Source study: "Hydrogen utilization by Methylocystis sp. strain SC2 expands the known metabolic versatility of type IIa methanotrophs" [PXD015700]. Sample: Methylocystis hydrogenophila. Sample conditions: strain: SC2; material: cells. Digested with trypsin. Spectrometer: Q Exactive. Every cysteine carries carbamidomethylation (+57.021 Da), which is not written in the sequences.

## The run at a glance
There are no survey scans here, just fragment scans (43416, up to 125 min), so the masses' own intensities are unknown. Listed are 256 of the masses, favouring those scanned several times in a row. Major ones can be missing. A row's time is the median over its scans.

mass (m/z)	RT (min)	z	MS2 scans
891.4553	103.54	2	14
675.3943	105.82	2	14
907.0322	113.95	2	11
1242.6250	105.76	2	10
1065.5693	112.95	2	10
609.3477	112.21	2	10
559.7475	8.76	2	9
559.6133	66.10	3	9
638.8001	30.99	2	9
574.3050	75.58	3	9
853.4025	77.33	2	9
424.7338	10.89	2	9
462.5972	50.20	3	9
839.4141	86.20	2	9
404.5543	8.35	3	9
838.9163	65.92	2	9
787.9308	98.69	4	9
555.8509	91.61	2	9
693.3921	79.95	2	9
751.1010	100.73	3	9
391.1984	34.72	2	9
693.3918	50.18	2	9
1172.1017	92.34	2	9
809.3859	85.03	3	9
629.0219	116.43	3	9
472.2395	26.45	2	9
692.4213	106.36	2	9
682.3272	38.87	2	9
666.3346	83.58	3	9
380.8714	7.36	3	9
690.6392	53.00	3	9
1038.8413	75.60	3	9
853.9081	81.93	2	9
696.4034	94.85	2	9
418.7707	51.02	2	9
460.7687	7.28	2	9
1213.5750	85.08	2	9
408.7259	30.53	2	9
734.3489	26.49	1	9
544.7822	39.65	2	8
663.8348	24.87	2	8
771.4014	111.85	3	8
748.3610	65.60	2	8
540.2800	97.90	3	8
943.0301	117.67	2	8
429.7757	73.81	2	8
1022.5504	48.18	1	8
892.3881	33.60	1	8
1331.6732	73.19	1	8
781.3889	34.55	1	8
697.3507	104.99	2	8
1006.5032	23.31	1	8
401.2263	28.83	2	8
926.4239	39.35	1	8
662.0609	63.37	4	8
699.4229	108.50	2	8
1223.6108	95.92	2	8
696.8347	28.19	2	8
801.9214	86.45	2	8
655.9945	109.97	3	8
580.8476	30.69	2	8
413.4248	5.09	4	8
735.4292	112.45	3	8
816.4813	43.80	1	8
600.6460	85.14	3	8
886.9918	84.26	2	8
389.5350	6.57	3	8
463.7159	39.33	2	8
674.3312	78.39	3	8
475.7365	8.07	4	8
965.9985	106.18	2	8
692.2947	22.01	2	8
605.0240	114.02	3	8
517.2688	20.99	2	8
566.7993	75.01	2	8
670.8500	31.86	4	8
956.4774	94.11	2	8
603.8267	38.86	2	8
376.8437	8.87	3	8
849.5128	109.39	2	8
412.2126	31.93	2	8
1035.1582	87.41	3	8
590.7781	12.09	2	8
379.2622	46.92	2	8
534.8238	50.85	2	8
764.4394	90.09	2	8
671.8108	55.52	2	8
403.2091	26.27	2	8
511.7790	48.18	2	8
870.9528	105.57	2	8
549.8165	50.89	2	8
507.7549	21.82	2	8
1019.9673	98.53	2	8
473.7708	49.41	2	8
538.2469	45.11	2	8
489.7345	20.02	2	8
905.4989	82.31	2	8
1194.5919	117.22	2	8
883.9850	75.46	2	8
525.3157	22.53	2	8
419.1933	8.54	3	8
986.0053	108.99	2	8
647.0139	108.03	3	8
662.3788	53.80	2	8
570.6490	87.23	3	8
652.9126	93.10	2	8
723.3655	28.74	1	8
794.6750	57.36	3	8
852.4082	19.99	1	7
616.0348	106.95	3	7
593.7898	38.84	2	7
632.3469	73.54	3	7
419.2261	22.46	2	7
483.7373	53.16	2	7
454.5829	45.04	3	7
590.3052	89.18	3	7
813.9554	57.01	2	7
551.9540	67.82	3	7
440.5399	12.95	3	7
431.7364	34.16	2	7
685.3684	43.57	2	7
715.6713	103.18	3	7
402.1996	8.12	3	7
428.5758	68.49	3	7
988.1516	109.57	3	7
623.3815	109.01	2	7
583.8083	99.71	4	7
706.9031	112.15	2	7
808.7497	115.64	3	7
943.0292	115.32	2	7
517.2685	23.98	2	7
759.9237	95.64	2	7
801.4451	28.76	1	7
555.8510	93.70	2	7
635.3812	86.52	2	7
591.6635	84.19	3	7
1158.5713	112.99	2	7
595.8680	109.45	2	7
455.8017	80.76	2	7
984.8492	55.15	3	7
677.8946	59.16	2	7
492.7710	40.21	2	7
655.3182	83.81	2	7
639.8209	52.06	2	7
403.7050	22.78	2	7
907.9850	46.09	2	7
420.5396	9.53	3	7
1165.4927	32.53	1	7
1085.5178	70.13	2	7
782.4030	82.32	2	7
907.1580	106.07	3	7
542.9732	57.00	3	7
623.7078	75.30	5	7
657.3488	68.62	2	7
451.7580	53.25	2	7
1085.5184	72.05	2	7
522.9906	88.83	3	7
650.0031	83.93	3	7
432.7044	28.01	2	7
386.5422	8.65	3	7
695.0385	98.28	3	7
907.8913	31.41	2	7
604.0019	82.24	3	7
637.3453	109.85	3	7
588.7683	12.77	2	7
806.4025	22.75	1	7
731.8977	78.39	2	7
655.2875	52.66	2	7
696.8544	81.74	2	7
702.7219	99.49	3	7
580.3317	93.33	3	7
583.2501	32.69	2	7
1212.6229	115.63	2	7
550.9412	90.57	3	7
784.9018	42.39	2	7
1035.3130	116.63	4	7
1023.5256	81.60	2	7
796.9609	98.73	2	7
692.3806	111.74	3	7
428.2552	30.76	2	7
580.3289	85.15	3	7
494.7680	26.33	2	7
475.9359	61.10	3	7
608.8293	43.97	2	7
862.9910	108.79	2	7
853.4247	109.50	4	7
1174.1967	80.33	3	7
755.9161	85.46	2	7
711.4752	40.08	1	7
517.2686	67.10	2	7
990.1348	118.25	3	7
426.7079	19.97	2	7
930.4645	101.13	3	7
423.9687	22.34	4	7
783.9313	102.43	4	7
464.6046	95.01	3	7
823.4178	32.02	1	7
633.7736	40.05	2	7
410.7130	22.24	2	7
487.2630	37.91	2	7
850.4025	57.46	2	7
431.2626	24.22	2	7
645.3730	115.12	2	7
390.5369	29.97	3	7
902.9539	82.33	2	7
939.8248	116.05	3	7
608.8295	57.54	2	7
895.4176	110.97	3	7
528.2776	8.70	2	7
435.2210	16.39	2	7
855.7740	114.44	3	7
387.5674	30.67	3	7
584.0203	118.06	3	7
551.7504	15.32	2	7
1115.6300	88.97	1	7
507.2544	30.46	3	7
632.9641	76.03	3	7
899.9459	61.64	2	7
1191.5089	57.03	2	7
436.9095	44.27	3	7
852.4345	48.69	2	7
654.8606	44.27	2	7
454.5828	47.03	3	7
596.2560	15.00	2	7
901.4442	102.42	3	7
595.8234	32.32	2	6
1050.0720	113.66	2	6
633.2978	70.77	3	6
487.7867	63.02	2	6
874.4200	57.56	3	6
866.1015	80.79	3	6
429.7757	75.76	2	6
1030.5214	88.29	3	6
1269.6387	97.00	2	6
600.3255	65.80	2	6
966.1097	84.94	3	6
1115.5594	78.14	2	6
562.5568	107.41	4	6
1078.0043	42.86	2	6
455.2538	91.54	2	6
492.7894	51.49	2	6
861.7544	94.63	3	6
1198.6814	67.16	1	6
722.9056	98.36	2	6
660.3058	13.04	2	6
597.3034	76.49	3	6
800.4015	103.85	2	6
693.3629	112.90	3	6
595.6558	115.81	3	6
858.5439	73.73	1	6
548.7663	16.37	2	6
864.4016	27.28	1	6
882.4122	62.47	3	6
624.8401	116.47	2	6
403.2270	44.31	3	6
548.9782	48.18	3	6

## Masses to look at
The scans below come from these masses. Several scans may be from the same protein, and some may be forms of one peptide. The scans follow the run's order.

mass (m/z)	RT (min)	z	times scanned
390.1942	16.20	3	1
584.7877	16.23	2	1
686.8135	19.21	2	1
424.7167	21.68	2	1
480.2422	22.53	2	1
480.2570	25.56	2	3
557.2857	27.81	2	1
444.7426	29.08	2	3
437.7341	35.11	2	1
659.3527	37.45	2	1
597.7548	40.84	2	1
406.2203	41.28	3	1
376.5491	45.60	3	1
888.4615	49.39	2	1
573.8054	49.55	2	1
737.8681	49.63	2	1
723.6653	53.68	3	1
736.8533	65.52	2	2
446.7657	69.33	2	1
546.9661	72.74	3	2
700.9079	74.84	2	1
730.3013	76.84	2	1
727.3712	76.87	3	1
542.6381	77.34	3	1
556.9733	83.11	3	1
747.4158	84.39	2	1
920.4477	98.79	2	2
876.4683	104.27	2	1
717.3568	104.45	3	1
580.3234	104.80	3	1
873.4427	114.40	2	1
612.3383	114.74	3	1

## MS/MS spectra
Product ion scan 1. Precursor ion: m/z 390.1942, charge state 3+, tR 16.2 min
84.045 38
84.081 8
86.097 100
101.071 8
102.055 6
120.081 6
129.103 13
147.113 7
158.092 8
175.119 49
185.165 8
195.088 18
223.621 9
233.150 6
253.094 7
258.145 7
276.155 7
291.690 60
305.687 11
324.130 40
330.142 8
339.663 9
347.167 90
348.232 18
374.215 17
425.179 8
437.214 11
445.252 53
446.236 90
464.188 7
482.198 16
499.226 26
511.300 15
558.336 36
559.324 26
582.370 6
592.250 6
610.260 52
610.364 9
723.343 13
Matched peaks:
175.12 → y1
347.17 → y3
446.24 → y4
223.62 → y4^2+
559.32 → y5
195.09 → b2
324.13 → b3
425.18 → b4
482.20 → b5
610.26 → b6
723.34 → b7
158.09 → y1-17
330.14 → y3-17
464.19 → b5-18
592.25 → b6-18
84.05 → imm(E-18)
86.10 → imm(L/I)
101.07 → imm(Q)
102.06 → imm(E)
Matches:
1) GHETGQIVGDR: 99%
Source protein: a variant or close relative of UDP-N-acetylmuramoyl-L-alanyl-D-glutamate--2,6-diaminopimelate ligase (murE, A0A3G8M4P9, Methylocystis rosea)

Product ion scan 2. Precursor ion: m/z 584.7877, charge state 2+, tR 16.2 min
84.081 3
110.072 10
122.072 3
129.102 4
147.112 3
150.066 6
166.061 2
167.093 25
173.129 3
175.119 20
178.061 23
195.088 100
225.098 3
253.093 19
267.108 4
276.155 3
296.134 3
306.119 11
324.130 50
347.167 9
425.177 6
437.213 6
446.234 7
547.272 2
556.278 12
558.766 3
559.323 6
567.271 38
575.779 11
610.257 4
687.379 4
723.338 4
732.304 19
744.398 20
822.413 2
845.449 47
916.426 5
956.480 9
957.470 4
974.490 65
Same neutral mass as scan 1, at another charge and at about the same time. Recurring here: scan 1's b3, b4, b6, b7, y1, y3, y4 and y5.
Matched peaks:
175.12 → y1
347.17 → y3
446.23 → y4
559.32 → y5
687.38 → y6
744.40 → y7
845.45 → y8
974.49 → y9
556.28 → y10^2+
195.09 → b2
324.13 → b3
425.18 → b4
610.26 → b6
723.34 → b7
822.41 → b8
956.48 → y9-18
957.47 → y9-17
547.27 → y10-18^2+
306.12 → b3-18
167.09 → a2
296.13 → a3
575.78 → p-18^2+
267.11 → internal HE
110.07 → imm(H)
Matches:
1) GHETGQIVGDR: 99%
Source protein: a variant or close relative of UDP-N-acetylmuramoyl-L-alanyl-D-glutamate--2,6-diaminopimelate ligase (murE, A0A3G8M4P9, Methylocystis rosea)

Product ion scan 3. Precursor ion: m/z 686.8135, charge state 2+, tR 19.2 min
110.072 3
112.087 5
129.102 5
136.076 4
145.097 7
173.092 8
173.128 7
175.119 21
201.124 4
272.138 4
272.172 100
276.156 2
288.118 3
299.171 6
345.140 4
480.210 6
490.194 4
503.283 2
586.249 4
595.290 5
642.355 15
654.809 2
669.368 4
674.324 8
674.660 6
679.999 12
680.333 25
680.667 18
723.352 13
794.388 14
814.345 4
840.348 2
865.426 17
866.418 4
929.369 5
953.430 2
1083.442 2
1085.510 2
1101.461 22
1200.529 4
Matched peaks:
175.12 → y1
272.17 → y2
595.29 → y5
723.35 → y7
794.39 → y8
865.43 → y9
1085.51 → y11
1200.53 → y12
173.09 → b2
288.12 → b3
345.14 → b4
1101.46 → b12
490.19 → b5-18
1083.44 → b12-18
145.10 → a2
110.07 → imm(H)
112.09 → imm(R-17)
136.08 → imm(Y)
Matches:
1) TADGYAAGAAHDPR: 99%
Source protein: Riboflavin biosynthesis protein RibD (ribD, A0ABX6EQ38, Methylocystis rosea)

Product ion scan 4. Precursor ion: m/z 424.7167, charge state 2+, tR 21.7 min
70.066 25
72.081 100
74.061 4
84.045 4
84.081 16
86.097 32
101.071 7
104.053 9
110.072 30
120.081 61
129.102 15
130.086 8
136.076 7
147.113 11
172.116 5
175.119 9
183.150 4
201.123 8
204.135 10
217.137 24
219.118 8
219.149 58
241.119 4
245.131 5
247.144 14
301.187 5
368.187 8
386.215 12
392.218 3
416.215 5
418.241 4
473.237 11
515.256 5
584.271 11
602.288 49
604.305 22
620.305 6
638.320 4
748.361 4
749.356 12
Matched peaks:
175.12 → y1
386.22 → y4
515.26 → y5
602.29 → y6
749.36 → y7
247.14 → b2
219.15 → a2
70.07 → imm(P)
72.08 → imm(V)
84.05 → imm(E-18)
120.08 → imm(F)
Matches:
1) VFSEGGPR: 90%
Source protein: Riboflavin biosynthesis protein RibD (ribD, A0ABX6EQ38, Methylocystis rosea)

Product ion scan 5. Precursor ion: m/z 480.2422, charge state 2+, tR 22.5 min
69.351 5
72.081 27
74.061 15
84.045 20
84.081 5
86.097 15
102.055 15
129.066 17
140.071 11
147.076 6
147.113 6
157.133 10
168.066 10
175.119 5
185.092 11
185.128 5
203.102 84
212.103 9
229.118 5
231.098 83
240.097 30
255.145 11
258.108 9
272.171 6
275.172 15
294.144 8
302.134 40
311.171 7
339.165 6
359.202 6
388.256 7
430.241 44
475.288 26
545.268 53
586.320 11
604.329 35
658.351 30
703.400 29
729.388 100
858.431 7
Matched peaks:
175.12 → y1
272.17 → y2
359.20 → y3
430.24 → y4
545.27 → y5
658.35 → y6
729.39 → y7
858.43 → y8
231.10 → b2
302.13 → b3
255.15 → y2-17
74.06 → a1
203.10 → a2
157.13 → internal AL-28
185.09 → internal SP
185.13 → internal AL
229.12 → internal LD
84.05 → imm(E-18)
86.10 → imm(L/I)
102.06 → imm(E)
Matches:
1) TEALDASPR: 99%
Source protein: Fatty acid hydroxylase (EHO51_09970, A0A3G8M582, Methylocystis rosea)
Probably co-isolated: EQVESLGAK (2+, m/z 480.75): y1 147.11, b2 258.11, y3 275.17, y4 388.26, y5 475.29, y6 604.33, y7 703.40

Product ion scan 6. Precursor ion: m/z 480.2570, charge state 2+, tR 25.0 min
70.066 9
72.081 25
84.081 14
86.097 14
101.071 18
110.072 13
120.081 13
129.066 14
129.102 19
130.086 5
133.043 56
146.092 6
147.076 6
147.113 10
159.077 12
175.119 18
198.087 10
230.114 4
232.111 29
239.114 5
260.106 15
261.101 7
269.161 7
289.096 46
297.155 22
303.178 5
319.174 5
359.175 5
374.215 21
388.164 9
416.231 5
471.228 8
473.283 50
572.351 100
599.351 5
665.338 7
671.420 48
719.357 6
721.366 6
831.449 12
Matched peaks:
175.12 → y1
303.18 → y2
374.22 → y3
473.28 → y4
572.35 → y5
671.42 → y6
831.45 → y7
416.23 → y7^2+
129.07 → b2
289.10 → b3
388.16 → b4
101.07 → a2
261.10 → a3
232.11 → internal CV-28
260.11 → internal CV
359.18 → internal CVV
72.08 → imm(V)
133.04 → imm(C(cam))
Matches:
1) GACVVVAQR: 99%
Source protein: UDP-N-acetylmuramoyl-L-alanyl-D-glutamate--2,6-diaminopimelate ligase (murE, A0A3G8M4P9, Methylocystis rosea)

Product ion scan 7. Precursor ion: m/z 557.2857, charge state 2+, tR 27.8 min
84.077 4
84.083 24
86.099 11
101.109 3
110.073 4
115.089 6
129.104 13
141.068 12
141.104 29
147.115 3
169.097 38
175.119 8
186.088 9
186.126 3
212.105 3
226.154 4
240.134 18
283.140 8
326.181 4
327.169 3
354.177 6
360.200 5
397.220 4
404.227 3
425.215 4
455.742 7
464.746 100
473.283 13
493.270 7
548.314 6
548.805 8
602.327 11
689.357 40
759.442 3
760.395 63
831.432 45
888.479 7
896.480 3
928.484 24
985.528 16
Matched peaks:
175.12 → y1
360.20 → y3
473.28 → y4
602.33 → y5
689.36 → y6
760.40 → y7
831.43 → y8
928.48 → y9
464.75 → y9^2+
186.09 → b3
283.14 → b4
354.18 → b5
425.22 → b6
455.74 → y9-18^2+
326.18 → a5
397.22 → a6
169.10 → internal AP
240.13 → internal APA
327.17 → internal PAAS
Matches:
1) GGAPAASELNAR: 99%
Source protein: Glutathione synthetase (gshB, A0A3G8M283, Methylocystis rosea)
Probably co-isolated: KPEELLTQR (2+, m/z 557.32): b2 226.15, y3 404.23, y6 759.44, y7 888.48, y8 985.53

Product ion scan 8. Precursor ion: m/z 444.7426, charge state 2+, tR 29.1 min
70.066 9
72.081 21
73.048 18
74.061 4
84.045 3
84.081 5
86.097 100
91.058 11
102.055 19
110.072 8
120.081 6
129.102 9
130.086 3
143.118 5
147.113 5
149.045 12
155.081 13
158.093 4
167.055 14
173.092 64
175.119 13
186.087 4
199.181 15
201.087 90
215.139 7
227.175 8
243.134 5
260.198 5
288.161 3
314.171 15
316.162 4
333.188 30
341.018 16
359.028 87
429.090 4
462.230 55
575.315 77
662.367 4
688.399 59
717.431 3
Matched peaks:
175.12 → y1
333.19 → y3
462.23 → y4
575.32 → y5
288.16 → y5^2+
688.40 → y6
201.09 → b2
314.17 → b3
158.09 → y1-17
316.16 → y3-17
173.09 → a2
199.18 → internal IL-28
215.14 → internal EI-28
227.18 → internal IL
243.13 → internal EI
74.06 → imm(T)
84.05 → imm(E-18)
86.10 → imm(L/I)
102.06 → imm(E)
Matches:
1) AEILEGTR: 99%
Source protein: UDP-N-acetylmuramoyl-L-alanyl-D-glutamate--2,6-diaminopimelate ligase (murE, A0A3G8M4P9, Methylocystis rosea)

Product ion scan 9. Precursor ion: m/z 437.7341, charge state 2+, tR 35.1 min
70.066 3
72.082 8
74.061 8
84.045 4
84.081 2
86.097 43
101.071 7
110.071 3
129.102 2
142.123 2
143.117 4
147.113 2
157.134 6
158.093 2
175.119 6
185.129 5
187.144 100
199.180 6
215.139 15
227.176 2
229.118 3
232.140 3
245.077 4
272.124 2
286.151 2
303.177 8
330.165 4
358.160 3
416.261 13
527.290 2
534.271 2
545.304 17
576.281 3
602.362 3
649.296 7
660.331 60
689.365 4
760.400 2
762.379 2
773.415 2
Matched peaks:
175.12 → y1
232.14 → y2
303.18 → y3
416.26 → y4
545.30 → y5
660.33 → y6
773.42 → y7
215.14 → b2
330.17 → b3
158.09 → y1-17
286.15 → y3-17
527.29 → y5-18
74.06 → a1
187.14 → a2
157.13 → internal LA-28
185.13 → internal LA
229.12 → internal LD
245.08 → internal DE
358.16 → internal LDE
84.05 → imm(E-18)
86.10 → imm(L/I)
Matches:
1) TLDELAGR: 99%
Source protein: UDP-N-acetylmuramoyl-L-alanyl-D-glutamate--2,6-diaminopimelate ligase (murE, A0A3G8M4P9, Methylocystis rosea)

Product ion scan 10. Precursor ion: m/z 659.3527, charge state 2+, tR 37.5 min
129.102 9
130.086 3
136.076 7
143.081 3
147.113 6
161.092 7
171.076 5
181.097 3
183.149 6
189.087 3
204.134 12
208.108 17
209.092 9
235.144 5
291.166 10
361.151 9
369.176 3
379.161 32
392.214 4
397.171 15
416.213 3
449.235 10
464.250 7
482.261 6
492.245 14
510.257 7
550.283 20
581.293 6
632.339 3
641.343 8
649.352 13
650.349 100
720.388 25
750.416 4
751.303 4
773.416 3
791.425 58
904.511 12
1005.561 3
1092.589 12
Matched peaks:
147.11 → y1
204.13 → y2
291.17 → y3
392.21 → y4
449.24 → y5
550.28 → y6
649.35 → y7
720.39 → y8
791.43 → y9
904.51 → y10
1005.56 → y11
1092.59 → y12
129.10 → y1-18
130.09 → y1-17
773.42 → y9-18
208.11 → b2-18
209.09 → b2-17
397.17 → b4-17
510.26 → b5-17
581.29 → b6-17
750.42 → b8-18
650.35 → p-18^2+
143.08 → internal AA
161.09 → internal ST-28
171.08 → internal ST-18
189.09 → internal ST
Matches:
1) QPSTIAAVTGTSGK: 99%
Source protein: UDP-N-acetylmuramoyl-L-alanyl-D-glutamate--2,6-diaminopimelate ligase (murE, A0A3G8M4P9, Methylocystis rosea)

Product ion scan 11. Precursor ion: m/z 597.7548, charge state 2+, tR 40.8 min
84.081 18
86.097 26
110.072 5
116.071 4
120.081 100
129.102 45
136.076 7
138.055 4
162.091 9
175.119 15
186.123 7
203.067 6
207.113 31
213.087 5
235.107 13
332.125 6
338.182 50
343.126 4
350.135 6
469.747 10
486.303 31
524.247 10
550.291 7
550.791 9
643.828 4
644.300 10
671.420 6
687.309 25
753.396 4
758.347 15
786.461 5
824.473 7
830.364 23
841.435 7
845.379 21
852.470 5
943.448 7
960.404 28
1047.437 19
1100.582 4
Matched peaks:
175.12 → y1
338.18 → y2
524.25 → y4
687.31 → y5
758.35 → y6
845.38 → y7
960.40 → y8
1047.44 → y9
235.11 → b2
350.14 → b3
332.13 → b3-18
207.11 → a2
203.07 → internal SD
120.08 → imm(F)
136.08 → imm(Y)
Matches:
1) FSDSAYADYR: 99%
Source protein: Protease (EHO51_00630, A0A3G8M367, Methylocystis rosea)

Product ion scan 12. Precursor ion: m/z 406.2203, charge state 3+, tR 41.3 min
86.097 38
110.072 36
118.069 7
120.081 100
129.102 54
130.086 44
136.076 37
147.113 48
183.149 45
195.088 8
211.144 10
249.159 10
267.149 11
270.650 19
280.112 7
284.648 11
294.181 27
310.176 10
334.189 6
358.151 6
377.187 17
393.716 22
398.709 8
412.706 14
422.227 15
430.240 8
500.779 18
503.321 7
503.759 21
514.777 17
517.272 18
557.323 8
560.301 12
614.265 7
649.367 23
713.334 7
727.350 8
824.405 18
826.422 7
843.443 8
Matched peaks:
147.11 → y1
294.18 → y2
649.37 → y7
393.72 → y8^2+
843.44 → y9
422.23 → y9^2+
503.76 → y10^2+
560.30 → y11^2+
211.14 → b2
284.65 → b5^2+
377.19 → b8^2+
824.41 → b9
412.71 → b9^2+
129.10 → y1-18
130.09 → y1-17
826.42 → y9-17
183.15 → a2
195.09 → internal GH
358.15 → internal YGH
86.10 → imm(L/I)
110.07 → imm(H)
120.08 → imm(F)
136.08 → imm(Y)
Matches:
1) PLYGHGGAAVFK: 99%
Source protein: Glutathione synthetase (gshB, A0A3G8M283, Methylocystis rosea)

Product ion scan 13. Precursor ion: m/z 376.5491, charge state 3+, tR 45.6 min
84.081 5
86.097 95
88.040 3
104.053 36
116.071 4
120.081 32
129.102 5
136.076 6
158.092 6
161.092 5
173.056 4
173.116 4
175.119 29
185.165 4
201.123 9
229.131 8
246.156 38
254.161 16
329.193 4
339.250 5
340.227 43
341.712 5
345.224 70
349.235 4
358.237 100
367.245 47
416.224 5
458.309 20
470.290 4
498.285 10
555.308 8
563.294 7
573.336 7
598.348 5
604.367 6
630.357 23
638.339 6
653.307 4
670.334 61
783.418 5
Matched peaks:
175.12 → y1
246.16 → y2
345.22 → y3
173.12 → y3^2+
458.31 → y4
573.34 → y5
630.36 → y6
254.16 → b2
367.25 → b3
498.29 → b4
555.31 → b5
670.33 → b6
783.42 → b7
158.09 → y1-17
229.13 → y2-17
349.24 → b3-18
653.31 → b6-17
339.25 → a3
470.29 → a4
173.06 → internal GD
86.10 → imm(L/I)
88.04 → imm(D)
104.05 → imm(M)
Matches:
1) RPLMGDIVAR: 99%
Source protein: UDP-N-acetylmuramoyl-L-alanyl-D-glutamate--2,6-diaminopimelate ligase (murE, A0A3G8M4P9, Methylocystis rosea)

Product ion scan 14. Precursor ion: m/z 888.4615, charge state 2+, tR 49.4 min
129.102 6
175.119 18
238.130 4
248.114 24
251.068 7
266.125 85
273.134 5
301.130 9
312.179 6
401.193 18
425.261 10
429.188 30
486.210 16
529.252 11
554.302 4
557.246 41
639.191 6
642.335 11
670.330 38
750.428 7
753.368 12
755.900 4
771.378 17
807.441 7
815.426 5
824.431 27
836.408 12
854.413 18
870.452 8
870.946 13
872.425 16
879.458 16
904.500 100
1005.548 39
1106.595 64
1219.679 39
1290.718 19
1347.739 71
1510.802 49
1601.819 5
Matched peaks:
175.12 → y1
312.18 → y2
425.26 → y3
554.30 → y4
750.43 → y6
807.44 → y7
904.50 → y8
1005.55 → y9
1106.60 → y10
1219.68 → y11
1290.72 → y12
1347.74 → y13
1510.80 → y14
755.90 → y14^2+
824.43 → y15^2+
266.13 → b3
429.19 → b4
486.21 → b5
557.25 → b6
670.33 → b7
771.38 → b8
872.43 → b9
1601.82 → b16
815.43 → y15-18^2+
248.11 → b3-18
753.37 → b8-18
854.41 → b9-18
238.13 → a3
401.19 → a4
529.25 → a6
642.34 → a7
879.46 → p-18^2+
273.13 → internal HY-28
301.13 → internal HY
Matches:
1) GAHYGALTTPGPVELHR: 99%
Source protein: UDP-N-acetylmuramoyl-L-alanyl-D-glutamate--2,6-diaminopimelate ligase (murE, A0A3G8M4P9, Methylocystis rosea)

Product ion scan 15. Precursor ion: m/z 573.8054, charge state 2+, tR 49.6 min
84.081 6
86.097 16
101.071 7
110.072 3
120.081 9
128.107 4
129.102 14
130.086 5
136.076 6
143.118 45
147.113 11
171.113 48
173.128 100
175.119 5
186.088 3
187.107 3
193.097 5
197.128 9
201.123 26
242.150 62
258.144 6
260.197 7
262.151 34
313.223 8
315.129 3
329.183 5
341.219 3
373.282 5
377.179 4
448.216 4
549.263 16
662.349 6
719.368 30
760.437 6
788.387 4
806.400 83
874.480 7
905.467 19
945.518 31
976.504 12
Matched peaks:
175.12 → y1
262.15 → y2
377.18 → y3
448.22 → y4
549.26 → y5
662.35 → y6
719.37 → y7
806.40 → y8
905.47 → y9
976.50 → y10
171.11 → b2
242.15 → b3
341.22 → b4
788.39 → y8-18
143.12 → a2
313.22 → a4
187.11 → internal VS
258.14 → internal AVS
86.10 → imm(L/I)
Matches:
1) GLAVSGLTADSR: 90%
Source protein: UDP-N-acetylmuramoyl-L-alanyl-D-glutamate--2,6-diaminopimelate ligase (murE, A0A3G8M4P9, Methylocystis rosea)

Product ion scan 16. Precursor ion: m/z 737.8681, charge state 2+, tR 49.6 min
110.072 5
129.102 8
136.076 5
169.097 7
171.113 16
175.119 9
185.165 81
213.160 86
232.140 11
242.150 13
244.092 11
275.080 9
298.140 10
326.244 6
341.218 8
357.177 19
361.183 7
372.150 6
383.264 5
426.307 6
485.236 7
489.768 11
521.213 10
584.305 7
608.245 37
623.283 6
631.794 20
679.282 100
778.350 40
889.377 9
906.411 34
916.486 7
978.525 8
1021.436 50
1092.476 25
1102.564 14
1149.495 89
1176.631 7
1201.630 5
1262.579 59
Matched peaks:
175.12 → y1
232.14 → y2
361.18 → y3
521.21 → y4
608.25 → y5
679.28 → y6
778.35 → y7
906.41 → y8
1021.44 → y9
1092.48 → y10
1149.50 → y11
1262.58 → y12
631.79 → y12^2+
213.16 → b2
326.24 → b3
383.26 → b4
889.38 → y8-17
623.28 → y12-17^2+
185.17 → a2
171.11 → internal LG
242.15 → internal LGA
244.09 → internal DQ
341.22 → internal VLGA
357.18 → internal LGAD
372.15 → internal GADQ
Matches:
1) LVLGADQVASCEGR: 99%
Source protein: Nucleoside triphosphate pyrophosphatase (EHO51_14615, A0A3G8M8N8, Methylocystis rosea)

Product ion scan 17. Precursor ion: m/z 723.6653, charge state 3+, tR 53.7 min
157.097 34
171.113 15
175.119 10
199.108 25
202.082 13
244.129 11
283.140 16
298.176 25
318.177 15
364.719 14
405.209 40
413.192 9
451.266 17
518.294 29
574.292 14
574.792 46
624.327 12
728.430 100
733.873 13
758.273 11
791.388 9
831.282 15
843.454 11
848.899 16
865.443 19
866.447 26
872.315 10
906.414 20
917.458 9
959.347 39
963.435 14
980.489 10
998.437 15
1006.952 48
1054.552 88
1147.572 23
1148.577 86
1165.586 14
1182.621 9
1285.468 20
Matched peaks:
318.18 → y3
405.21 → y4
518.29 → y5
728.43 → y7
364.72 → y7^2+
843.45 → y8
1054.55 → y10
1182.62 → y11
733.87 → y13^2+
791.39 → y14^2+
848.90 → y15^2+
906.41 → y16^2+
963.44 → y17^2+
1006.95 → y18^2+
157.10 → b2
244.13 → b3
1165.59 → y11-17
998.44 → y18-17^2+
202.08 → internal SN
413.19 → internal FHQ
Matches:
1) GVSNDDDFHQPNDPLLSGNK: 99%
Source protein: Protease (EHO51_00630, A0A3G8M367, Methylocystis rosea)

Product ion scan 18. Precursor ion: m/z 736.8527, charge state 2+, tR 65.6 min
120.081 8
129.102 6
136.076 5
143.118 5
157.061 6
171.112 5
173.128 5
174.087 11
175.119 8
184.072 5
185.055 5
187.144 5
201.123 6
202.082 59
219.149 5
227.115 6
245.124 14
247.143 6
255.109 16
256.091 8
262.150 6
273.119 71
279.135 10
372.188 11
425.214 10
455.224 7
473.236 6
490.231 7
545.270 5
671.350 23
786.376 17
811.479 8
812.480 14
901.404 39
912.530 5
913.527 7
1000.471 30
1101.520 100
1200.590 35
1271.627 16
Matched peaks: -
Matches: unidentified

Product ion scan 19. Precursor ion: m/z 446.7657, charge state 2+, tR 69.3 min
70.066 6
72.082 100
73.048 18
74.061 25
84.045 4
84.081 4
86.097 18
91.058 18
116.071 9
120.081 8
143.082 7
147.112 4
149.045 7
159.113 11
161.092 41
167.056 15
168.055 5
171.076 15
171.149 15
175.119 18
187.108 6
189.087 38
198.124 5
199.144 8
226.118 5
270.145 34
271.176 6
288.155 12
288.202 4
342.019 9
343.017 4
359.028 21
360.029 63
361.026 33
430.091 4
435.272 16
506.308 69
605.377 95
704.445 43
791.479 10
Matched peaks:
175.12 → y1
288.20 → y2
435.27 → y3
506.31 → y4
605.38 → y5
704.45 → y6
791.48 → y7
189.09 → b2
288.16 → b3
271.18 → y2-17
171.08 → b2-18
270.15 → b3-18
74.06 → a1
161.09 → a2
159.11 → internal SV-28
171.15 → internal VV-28
187.11 → internal SV
199.14 → internal VV
72.08 → imm(V)
86.10 → imm(L/I)
120.08 → imm(F)
Matches:
1) TSVVAFLR: 99%
Source protein: UDP-N-acetylmuramoyl-L-alanyl-D-glutamate--2,6-diaminopimelate ligase (murE, A0A3G8M4P9, Methylocystis rosea)

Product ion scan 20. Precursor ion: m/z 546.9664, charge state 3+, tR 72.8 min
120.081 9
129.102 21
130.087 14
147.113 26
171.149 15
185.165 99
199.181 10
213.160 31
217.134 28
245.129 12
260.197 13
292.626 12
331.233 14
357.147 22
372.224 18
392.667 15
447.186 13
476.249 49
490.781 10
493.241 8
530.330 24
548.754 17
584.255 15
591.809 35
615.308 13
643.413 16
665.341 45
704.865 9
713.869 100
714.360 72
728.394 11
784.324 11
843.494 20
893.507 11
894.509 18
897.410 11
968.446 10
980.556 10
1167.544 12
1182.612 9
Matched peaks:
147.11 → y1
260.20 → y2
331.23 → y3
530.33 → y5
643.41 → y6
843.49 → y8
980.56 → y9
490.78 → y9^2+
1182.61 → y11
591.81 → y11^2+
665.34 → y12^2+
713.87 → y13^2+
476.25 → y13^3+
213.16 → b2
129.10 → y1-18
130.09 → y1-17
704.87 → y13-18^2+
185.17 → a2
217.13 → internal PF-28
245.13 → internal PF
447.19 → internal PFSD
120.08 → imm(F)
Matches:
1) VLPFSDHEAIAQALK: 99%
Source protein: UDP-N-acetylmuramoyl-L-alanyl-D-glutamate--2,6-diaminopimelate ligase (murE, A0A3G8M4P9, Methylocystis rosea)

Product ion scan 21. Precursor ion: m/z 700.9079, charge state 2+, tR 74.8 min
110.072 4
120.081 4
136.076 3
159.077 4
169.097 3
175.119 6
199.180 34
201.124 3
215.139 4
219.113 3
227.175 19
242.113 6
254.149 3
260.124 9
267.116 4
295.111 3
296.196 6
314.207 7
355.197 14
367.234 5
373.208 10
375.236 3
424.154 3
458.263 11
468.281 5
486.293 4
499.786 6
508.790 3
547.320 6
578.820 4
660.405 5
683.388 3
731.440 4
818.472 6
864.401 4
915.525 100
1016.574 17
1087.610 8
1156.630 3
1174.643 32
Matched peaks:
175.12 → y1
375.24 → y3
547.32 → y5
660.41 → y6
731.44 → y7
818.47 → y8
915.53 → y9
458.26 → y9^2+
1016.57 → y10
508.79 → y10^2+
1087.61 → y11
1174.64 → y12
227.18 → b2
314.21 → b3
486.29 → b5
499.79 → y10-18^2+
1156.63 → y12-18
578.82 → y12-18^2+
296.20 → b3-18
367.23 → b4-18
468.28 → b5-18
199.18 → a2
159.08 → internal SA
201.12 → internal LS
242.11 → internal SAT-18
260.12 → internal SAT
373.21 → internal LSAT
Matches:
1) LLSATPSALATSLR: 99%
Source protein: UDP-N-acetylmuramoyl-L-alanyl-D-glutamate--2,6-diaminopimelate ligase (murE, A0A3G8M4P9, Methylocystis rosea)

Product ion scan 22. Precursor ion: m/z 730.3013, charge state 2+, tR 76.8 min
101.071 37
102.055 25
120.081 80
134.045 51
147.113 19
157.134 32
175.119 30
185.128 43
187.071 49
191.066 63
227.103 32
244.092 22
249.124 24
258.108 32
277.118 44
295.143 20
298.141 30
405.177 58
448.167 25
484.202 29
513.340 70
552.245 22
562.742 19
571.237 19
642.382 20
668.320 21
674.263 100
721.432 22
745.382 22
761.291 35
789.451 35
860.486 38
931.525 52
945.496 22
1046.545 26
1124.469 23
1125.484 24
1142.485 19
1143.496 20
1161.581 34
Matched peaks:
134.05 → y1
191.07 → y2
448.17 → y5
674.26 → y7
761.29 → y8
277.12 → b2
405.18 → b3
552.25 → b4
249.12 → a2
244.09 → internal GEG
258.11 → internal EAG
298.14 → internal PEA
484.20 → internal PEAGE
101.07 → imm(Q)
102.06 → imm(E)
120.08 → imm(F)
Matches:
1) FEQFFSPEAGEGD: 99%
Source protein: Ferredoxin (F7D13_16140, A0ABX6EKZ0, Methylocystis rosea)

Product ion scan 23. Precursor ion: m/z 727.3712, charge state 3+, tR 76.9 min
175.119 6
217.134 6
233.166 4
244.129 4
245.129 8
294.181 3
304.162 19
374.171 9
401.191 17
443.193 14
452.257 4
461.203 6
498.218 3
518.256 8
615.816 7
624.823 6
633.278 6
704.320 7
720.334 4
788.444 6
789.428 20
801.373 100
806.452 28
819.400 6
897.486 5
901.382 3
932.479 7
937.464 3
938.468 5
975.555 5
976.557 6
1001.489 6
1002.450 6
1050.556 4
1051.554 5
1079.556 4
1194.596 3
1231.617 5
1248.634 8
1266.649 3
Matched peaks:
175.12 → y1
304.16 → y2
518.26 → y4
633.28 → y5
704.32 → y6
801.37 → y7
401.19 → y7^2+
1001.49 → y9
806.45 → b8
452.26 → b9^2+
1266.65 → b12
788.44 → b8-18
789.43 → b8-17
1248.63 → b12-18
624.82 → b12-18^2+
217.13 → internal PF-28
244.13 → internal SGV
245.13 → internal PF
374.17 → internal PFE
461.20 → internal PFES
498.22 → internal PADVD
Matches:
1) QALLHSGVPFESIPADVDER: 99%
Source protein: Nucleoside triphosphate pyrophosphatase (EHO51_14615, A0A3G8M8N8, Methylocystis rosea)

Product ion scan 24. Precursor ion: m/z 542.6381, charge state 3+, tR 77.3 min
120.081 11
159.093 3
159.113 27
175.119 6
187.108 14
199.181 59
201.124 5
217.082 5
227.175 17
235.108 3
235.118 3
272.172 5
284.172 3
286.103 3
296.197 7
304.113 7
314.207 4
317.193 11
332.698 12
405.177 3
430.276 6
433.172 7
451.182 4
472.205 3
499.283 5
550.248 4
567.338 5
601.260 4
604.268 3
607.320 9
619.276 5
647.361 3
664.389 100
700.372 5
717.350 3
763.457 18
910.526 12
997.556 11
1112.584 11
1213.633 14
Matched peaks: -
Matches: none found

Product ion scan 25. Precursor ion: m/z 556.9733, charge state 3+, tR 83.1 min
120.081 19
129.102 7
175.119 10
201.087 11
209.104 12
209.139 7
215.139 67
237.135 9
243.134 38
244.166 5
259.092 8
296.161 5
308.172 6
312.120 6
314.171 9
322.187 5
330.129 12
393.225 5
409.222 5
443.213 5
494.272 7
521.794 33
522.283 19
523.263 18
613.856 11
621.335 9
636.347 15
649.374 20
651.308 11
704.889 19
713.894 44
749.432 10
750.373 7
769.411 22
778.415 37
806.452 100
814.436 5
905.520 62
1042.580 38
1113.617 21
Matched peaks:
175.12 → y1
409.22 → y3
523.26 → y4
636.35 → y5
749.43 → y6
806.45 → y7
905.52 → y8
1042.58 → y9
521.79 → y9^2+
1113.62 → y10
613.86 → y11^2+
649.37 → y12^2+
713.89 → y13^2+
778.42 → y14^2+
243.13 → b2
443.21 → b4
704.89 → y13-18^2+
769.41 → y14-18^2+
215.14 → a2
201.09 → internal EA
209.10 → internal AH
209.14 → internal HV-28
237.14 → internal HV
259.09 → internal EE
296.16 → internal EAL-18
308.17 → internal AHV
312.12 → internal EEA-18
314.17 → internal EAL
322.19 → internal LAH
330.13 → internal EEA
393.23 → internal ALAH
120.08 → imm(F)
Matches:
1) IEEALAHVGLLNFSR: 99%
Source protein: ABC transporter ATP-binding protein (EHO51_03065, A0A3G8M1G3, Methylocystis rosea)

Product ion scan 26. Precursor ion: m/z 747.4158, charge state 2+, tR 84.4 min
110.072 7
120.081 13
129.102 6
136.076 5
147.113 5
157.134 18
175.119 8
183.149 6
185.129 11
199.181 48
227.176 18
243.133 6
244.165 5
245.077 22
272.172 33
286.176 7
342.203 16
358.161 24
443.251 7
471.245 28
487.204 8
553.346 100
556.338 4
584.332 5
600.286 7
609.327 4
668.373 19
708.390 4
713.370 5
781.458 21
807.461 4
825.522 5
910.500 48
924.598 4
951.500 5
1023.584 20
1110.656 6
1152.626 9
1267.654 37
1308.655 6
Matched peaks:
175.12 → y1
272.17 → y2
553.35 → y5
668.37 → y6
781.46 → y7
910.50 → y8
1023.58 → y9
1152.63 → y10
1267.65 → y11
227.18 → b2
342.20 → b3
471.25 → b4
584.33 → b5
713.37 → b6
199.18 → a2
443.25 → a4
556.34 → a5
157.13 → internal AI-28
185.13 → internal AI
243.13 → internal EI
245.08 → internal DE
358.16 → internal IDE
487.20 → internal DEIE
Matches:
1) LIDEIEIDPAIPR: 85%
2) IIDEIEIDPALPR: 10%
Mass alone cannot separate the I and L versions.
Source protein: ABC transporter ATP-binding protein (EHO51_03065, A0A3G8M1G3, Methylocystis rosea)

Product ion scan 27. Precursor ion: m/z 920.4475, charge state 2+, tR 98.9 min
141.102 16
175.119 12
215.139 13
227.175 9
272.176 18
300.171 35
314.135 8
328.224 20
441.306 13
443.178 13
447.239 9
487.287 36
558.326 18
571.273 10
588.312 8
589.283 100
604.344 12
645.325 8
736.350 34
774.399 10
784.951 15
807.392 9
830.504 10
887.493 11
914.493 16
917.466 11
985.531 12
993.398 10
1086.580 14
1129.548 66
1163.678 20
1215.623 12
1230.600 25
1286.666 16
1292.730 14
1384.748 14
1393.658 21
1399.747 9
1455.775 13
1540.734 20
Matched peaks:
175.12 → y1
917.47 → y8
1129.55 → y10
1230.60 → y11
1393.66 → y12
1540.73 → y13
300.17 → b2
447.24 → b3
272.18 → a2
314.14 → internal TPD
Matches:
1) LWFYTPDQLSLEGDR: 99%
Source protein: Glutathione synthetase (gshB, A0A3G8M283, Methylocystis rosea)
Probably co-isolated: TILLLAETAGDAIAPATAK (2+, m/z 920.52): b2 215.14, b3 328.22, b4 441.31, y5 487.29, y6 558.33, y10 914.49, y11 985.53, y12 1086.58, y13 1215.62, y14 1286.67, y15 1399.75

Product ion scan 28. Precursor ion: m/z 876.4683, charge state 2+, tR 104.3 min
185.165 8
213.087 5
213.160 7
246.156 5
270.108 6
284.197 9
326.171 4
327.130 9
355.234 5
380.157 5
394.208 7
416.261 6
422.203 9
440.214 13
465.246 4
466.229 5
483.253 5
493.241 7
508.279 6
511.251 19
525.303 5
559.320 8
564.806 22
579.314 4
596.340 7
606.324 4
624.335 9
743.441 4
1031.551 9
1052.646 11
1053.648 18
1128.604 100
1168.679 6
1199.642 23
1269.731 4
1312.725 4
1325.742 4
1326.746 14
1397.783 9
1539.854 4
Matched peaks:
246.16 → y2
559.32 → y5
1031.55 → y9
1128.60 → y10
564.81 → y10^2+
1199.64 → y11
1312.73 → y12
440.21 → b5
624.34 → b7
422.20 → b5-18
606.32 → b7-18
596.34 → a7
213.09 → internal PD
270.11 → internal GPD
326.17 → internal PDL
327.13 → internal GGPD
Matches:
1) IGGPDLAPPLFDAIEAR: 90%
Source protein: Glutathione synthetase (gshB, A0A3G8M283, Methylocystis rosea)

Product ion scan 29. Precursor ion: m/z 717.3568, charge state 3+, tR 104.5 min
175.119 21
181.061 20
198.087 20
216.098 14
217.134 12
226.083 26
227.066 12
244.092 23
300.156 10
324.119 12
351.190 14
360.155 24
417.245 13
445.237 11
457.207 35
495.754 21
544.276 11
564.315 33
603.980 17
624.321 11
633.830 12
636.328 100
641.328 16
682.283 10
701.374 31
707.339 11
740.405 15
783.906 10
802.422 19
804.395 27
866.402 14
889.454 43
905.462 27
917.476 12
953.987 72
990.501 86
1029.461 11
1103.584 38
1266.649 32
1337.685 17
Matched peaks:
175.12 → y1
417.25 → y3
564.32 → y4
701.37 → y5
351.19 → y5^2+
802.42 → y6
889.45 → y7
990.50 → y8
495.75 → y8^2+
1103.58 → y9
1266.65 → y10
633.83 → y10^2+
1337.69 → y11
905.46 → y15^2+
603.98 → y15^3+
953.99 → y16^2+
636.33 → y16^3+
244.09 → b2
226.08 → b2-18
227.07 → b2-17
324.12 → b3-17
682.28 → b6-18
866.40 → b8-18
1029.46 → b9-18
216.10 → a2
300.16 → internal DLA
360.16 → internal PFD
457.21 → internal DPPF
544.28 → internal PFDLA
641.33 → internal PPFDLA
707.34 → internal PFDLAY
Matches:
1) QDPPFDLAYITSTHFLER: 99%
Source protein: Glutathione synthetase (gshB, A0A3G8M283, Methylocystis rosea)

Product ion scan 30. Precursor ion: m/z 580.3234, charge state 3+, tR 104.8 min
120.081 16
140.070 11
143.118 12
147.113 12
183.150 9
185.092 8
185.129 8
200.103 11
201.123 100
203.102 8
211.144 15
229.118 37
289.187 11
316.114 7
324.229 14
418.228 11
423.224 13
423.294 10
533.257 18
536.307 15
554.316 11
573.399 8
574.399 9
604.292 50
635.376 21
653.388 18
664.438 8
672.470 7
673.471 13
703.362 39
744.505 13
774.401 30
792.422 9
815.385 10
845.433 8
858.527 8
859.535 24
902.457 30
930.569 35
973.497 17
Matched peaks:
147.11 → y1
289.19 → y3
418.23 → y4
533.26 → y5
604.29 → y6
703.36 → y7
774.40 → y8
845.43 → y9
423.22 → y9^2+
902.46 → y10
973.50 → y11
554.32 → b5
653.39 → b6
201.12 → y2-17
536.31 → b5-18
635.38 → b6-18
203.10 → a2
183.15 → internal PL-28
185.13 → internal IA
200.10 → internal AGA
211.14 → internal PL
316.11 → internal ADE
324.23 → internal PLL
423.29 → internal PLLV
Matches:
1) ETPLLVIAGAAVADEAAK: 99%
Source protein: Riboflavin biosynthesis protein RibD (ribD, A0ABX6EQ38, Methylocystis rosea)

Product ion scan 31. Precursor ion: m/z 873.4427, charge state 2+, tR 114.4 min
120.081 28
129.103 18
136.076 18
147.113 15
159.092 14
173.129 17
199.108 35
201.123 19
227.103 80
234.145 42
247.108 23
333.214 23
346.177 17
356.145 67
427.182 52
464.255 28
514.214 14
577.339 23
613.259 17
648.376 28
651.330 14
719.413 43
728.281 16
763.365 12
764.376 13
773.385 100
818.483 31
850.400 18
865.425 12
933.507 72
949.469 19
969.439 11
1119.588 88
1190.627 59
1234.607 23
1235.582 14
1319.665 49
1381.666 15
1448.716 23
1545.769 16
Matched peaks: -
Matches: unidentified

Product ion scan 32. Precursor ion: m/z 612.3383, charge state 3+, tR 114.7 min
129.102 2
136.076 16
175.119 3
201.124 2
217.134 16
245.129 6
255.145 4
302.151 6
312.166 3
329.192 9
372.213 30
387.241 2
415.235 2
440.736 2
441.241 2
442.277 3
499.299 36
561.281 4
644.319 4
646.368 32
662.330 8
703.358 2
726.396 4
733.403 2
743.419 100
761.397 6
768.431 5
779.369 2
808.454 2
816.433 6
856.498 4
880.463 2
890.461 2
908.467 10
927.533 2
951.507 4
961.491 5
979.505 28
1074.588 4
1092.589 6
Matched peaks:
175.12 → y1
329.19 → y3
442.28 → y4
499.30 → y5
646.37 → y6
743.42 → y7
372.21 → y7^2+
856.50 → y8
927.53 → y9
561.28 → b4
662.33 → b5
761.40 → b6
908.47 → b7
979.51 → b8
1092.59 → b9
255.15 → y2-17
312.17 → y3-17
726.40 → y7-17
644.32 → b5-18
890.46 → b7-18
961.49 → b8-18
733.40 → a6
951.51 → a8
201.12 → internal TV
217.13 → internal PF-28
245.13 → internal PF
302.15 → internal PFG
415.24 → internal LPFG
136.08 → imm(Y)
Matches:
1) YLFHTVFALPFGLGPR: 99%
Source protein: Fatty acid hydroxylase (EHO51_09970, A0A3G8M582, Methylocystis rosea)

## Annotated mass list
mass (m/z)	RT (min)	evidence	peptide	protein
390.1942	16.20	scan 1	GHETGQIVGDR	a variant or close relative of murE
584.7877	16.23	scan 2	GHETGQIVGDR	a variant or close relative of murE
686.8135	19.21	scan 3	TADGYAAGAAHDPR	ribD
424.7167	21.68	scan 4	VFSEGGPR	ribD
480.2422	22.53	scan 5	TEALDASPR	Fatty acid hydroxylase (A0A3G8M582)
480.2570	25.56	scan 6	GACVVVAQR	murE
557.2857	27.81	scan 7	GGAPAASELNAR	gshB
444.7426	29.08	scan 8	AEILEGTR	murE
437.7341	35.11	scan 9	TLDELAGR	murE
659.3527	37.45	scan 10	QPSTIAAVTGTSGK	murE
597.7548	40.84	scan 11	FSDSAYADYR	Protease (A0A3G8M367)
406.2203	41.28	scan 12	PLYGHGGAAVFK	gshB
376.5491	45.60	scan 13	RPLMGDIVAR	murE
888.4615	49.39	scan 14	GAHYGALTTPGPVELHR	murE
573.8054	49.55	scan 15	GLAVSGLTADSR	murE
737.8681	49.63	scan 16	LVLGADQVASCEGR	Nucleoside triphosphate pyrophosphatase (A0A3G8M8N8)
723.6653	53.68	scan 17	GVSNDDDFHQPNDPLLSGNK	Protease (A0A3G8M367)
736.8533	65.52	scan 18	unassigned	-
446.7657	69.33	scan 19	TSVVAFLR	murE
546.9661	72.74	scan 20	VLPFSDHEAIAQALK	murE
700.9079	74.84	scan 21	LLSATPSALATSLR	murE
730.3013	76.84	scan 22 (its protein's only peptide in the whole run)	FEQFFSPEAGEGD	Ferredoxin (A0ABX6EKZ0) (rests on one peptide)
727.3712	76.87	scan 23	QALLHSGVPFESIPADVDER	Nucleoside triphosphate pyrophosphatase (A0A3G8M8N8)
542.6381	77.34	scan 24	unassigned	-
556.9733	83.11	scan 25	IEEALAHVGLLNFSR	ABC transporter ATP-binding protein (A0A3G8M1G3)
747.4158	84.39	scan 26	LIDEIEIDPAIPR	ABC transporter ATP-binding protein (A0A3G8M1G3)
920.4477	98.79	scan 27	LWFYTPDQLSLEGDR	gshB
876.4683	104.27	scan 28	IGGPDLAPPLFDAIEAR	gshB
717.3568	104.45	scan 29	QDPPFDLAYITSTHFLER	gshB
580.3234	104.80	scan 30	ETPLLVIAGAAVADEAAK	ribD
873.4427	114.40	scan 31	unassigned	-
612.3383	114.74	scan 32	YLFHTVFALPFGLGPR	Fatty acid hydroxylase (A0A3G8M582)

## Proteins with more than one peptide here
- Scans 1, 2, 6, 8, 9, 10, 13, 14, 15, 19, 20 and 21: 11 peptides of UDP-N-acetylmuramoyl-L-alanyl-D-glutamate--2,6-diaminopimelate ligase (murE, A0A3G8M4P9, Methylocystis rosea) or of its close relatives.
- Scans 3, 4 and 30: 3 peptides of Riboflavin biosynthesis protein RibD (ribD, A0ABX6EQ38, Methylocystis rosea). These scans cover residues 166-179, 250-267 and 304-311 of its 376 residues.
- Scans 5 and 32: 2 peptides of Fatty acid hydroxylase (EHO51_09970, A0A3G8M582, Methylocystis rosea). These scans cover residues 7-15 and 78-93 of its 215 residues.
- Scans 7, 12, 27, 28 and 29: 5 peptides of Glutathione synthetase (gshB, A0A3G8M283, Methylocystis rosea). These scans cover residues 35-49, 87-104, 160-171, 237-248 and 294-310 of its 325 residues.
- Scans 11 and 17: 2 peptides of Protease (EHO51_00630, A0A3G8M367, Methylocystis rosea). These scans cover residues 281-300 and 324-333 of its 528 residues.
- Scans 16 and 23: 2 peptides of Nucleoside triphosphate pyrophosphatase (EHO51_14615, A0A3G8M8N8, Methylocystis rosea). These scans cover residues 29-48 and 80-93 of its 208 residues.
- Scans 25 and 26: 2 peptides of ABC transporter ATP-binding protein (EHO51_03065, A0A3G8M1G3, Methylocystis rosea). These scans cover residues 122-136 and 222-234 of its 264 residues.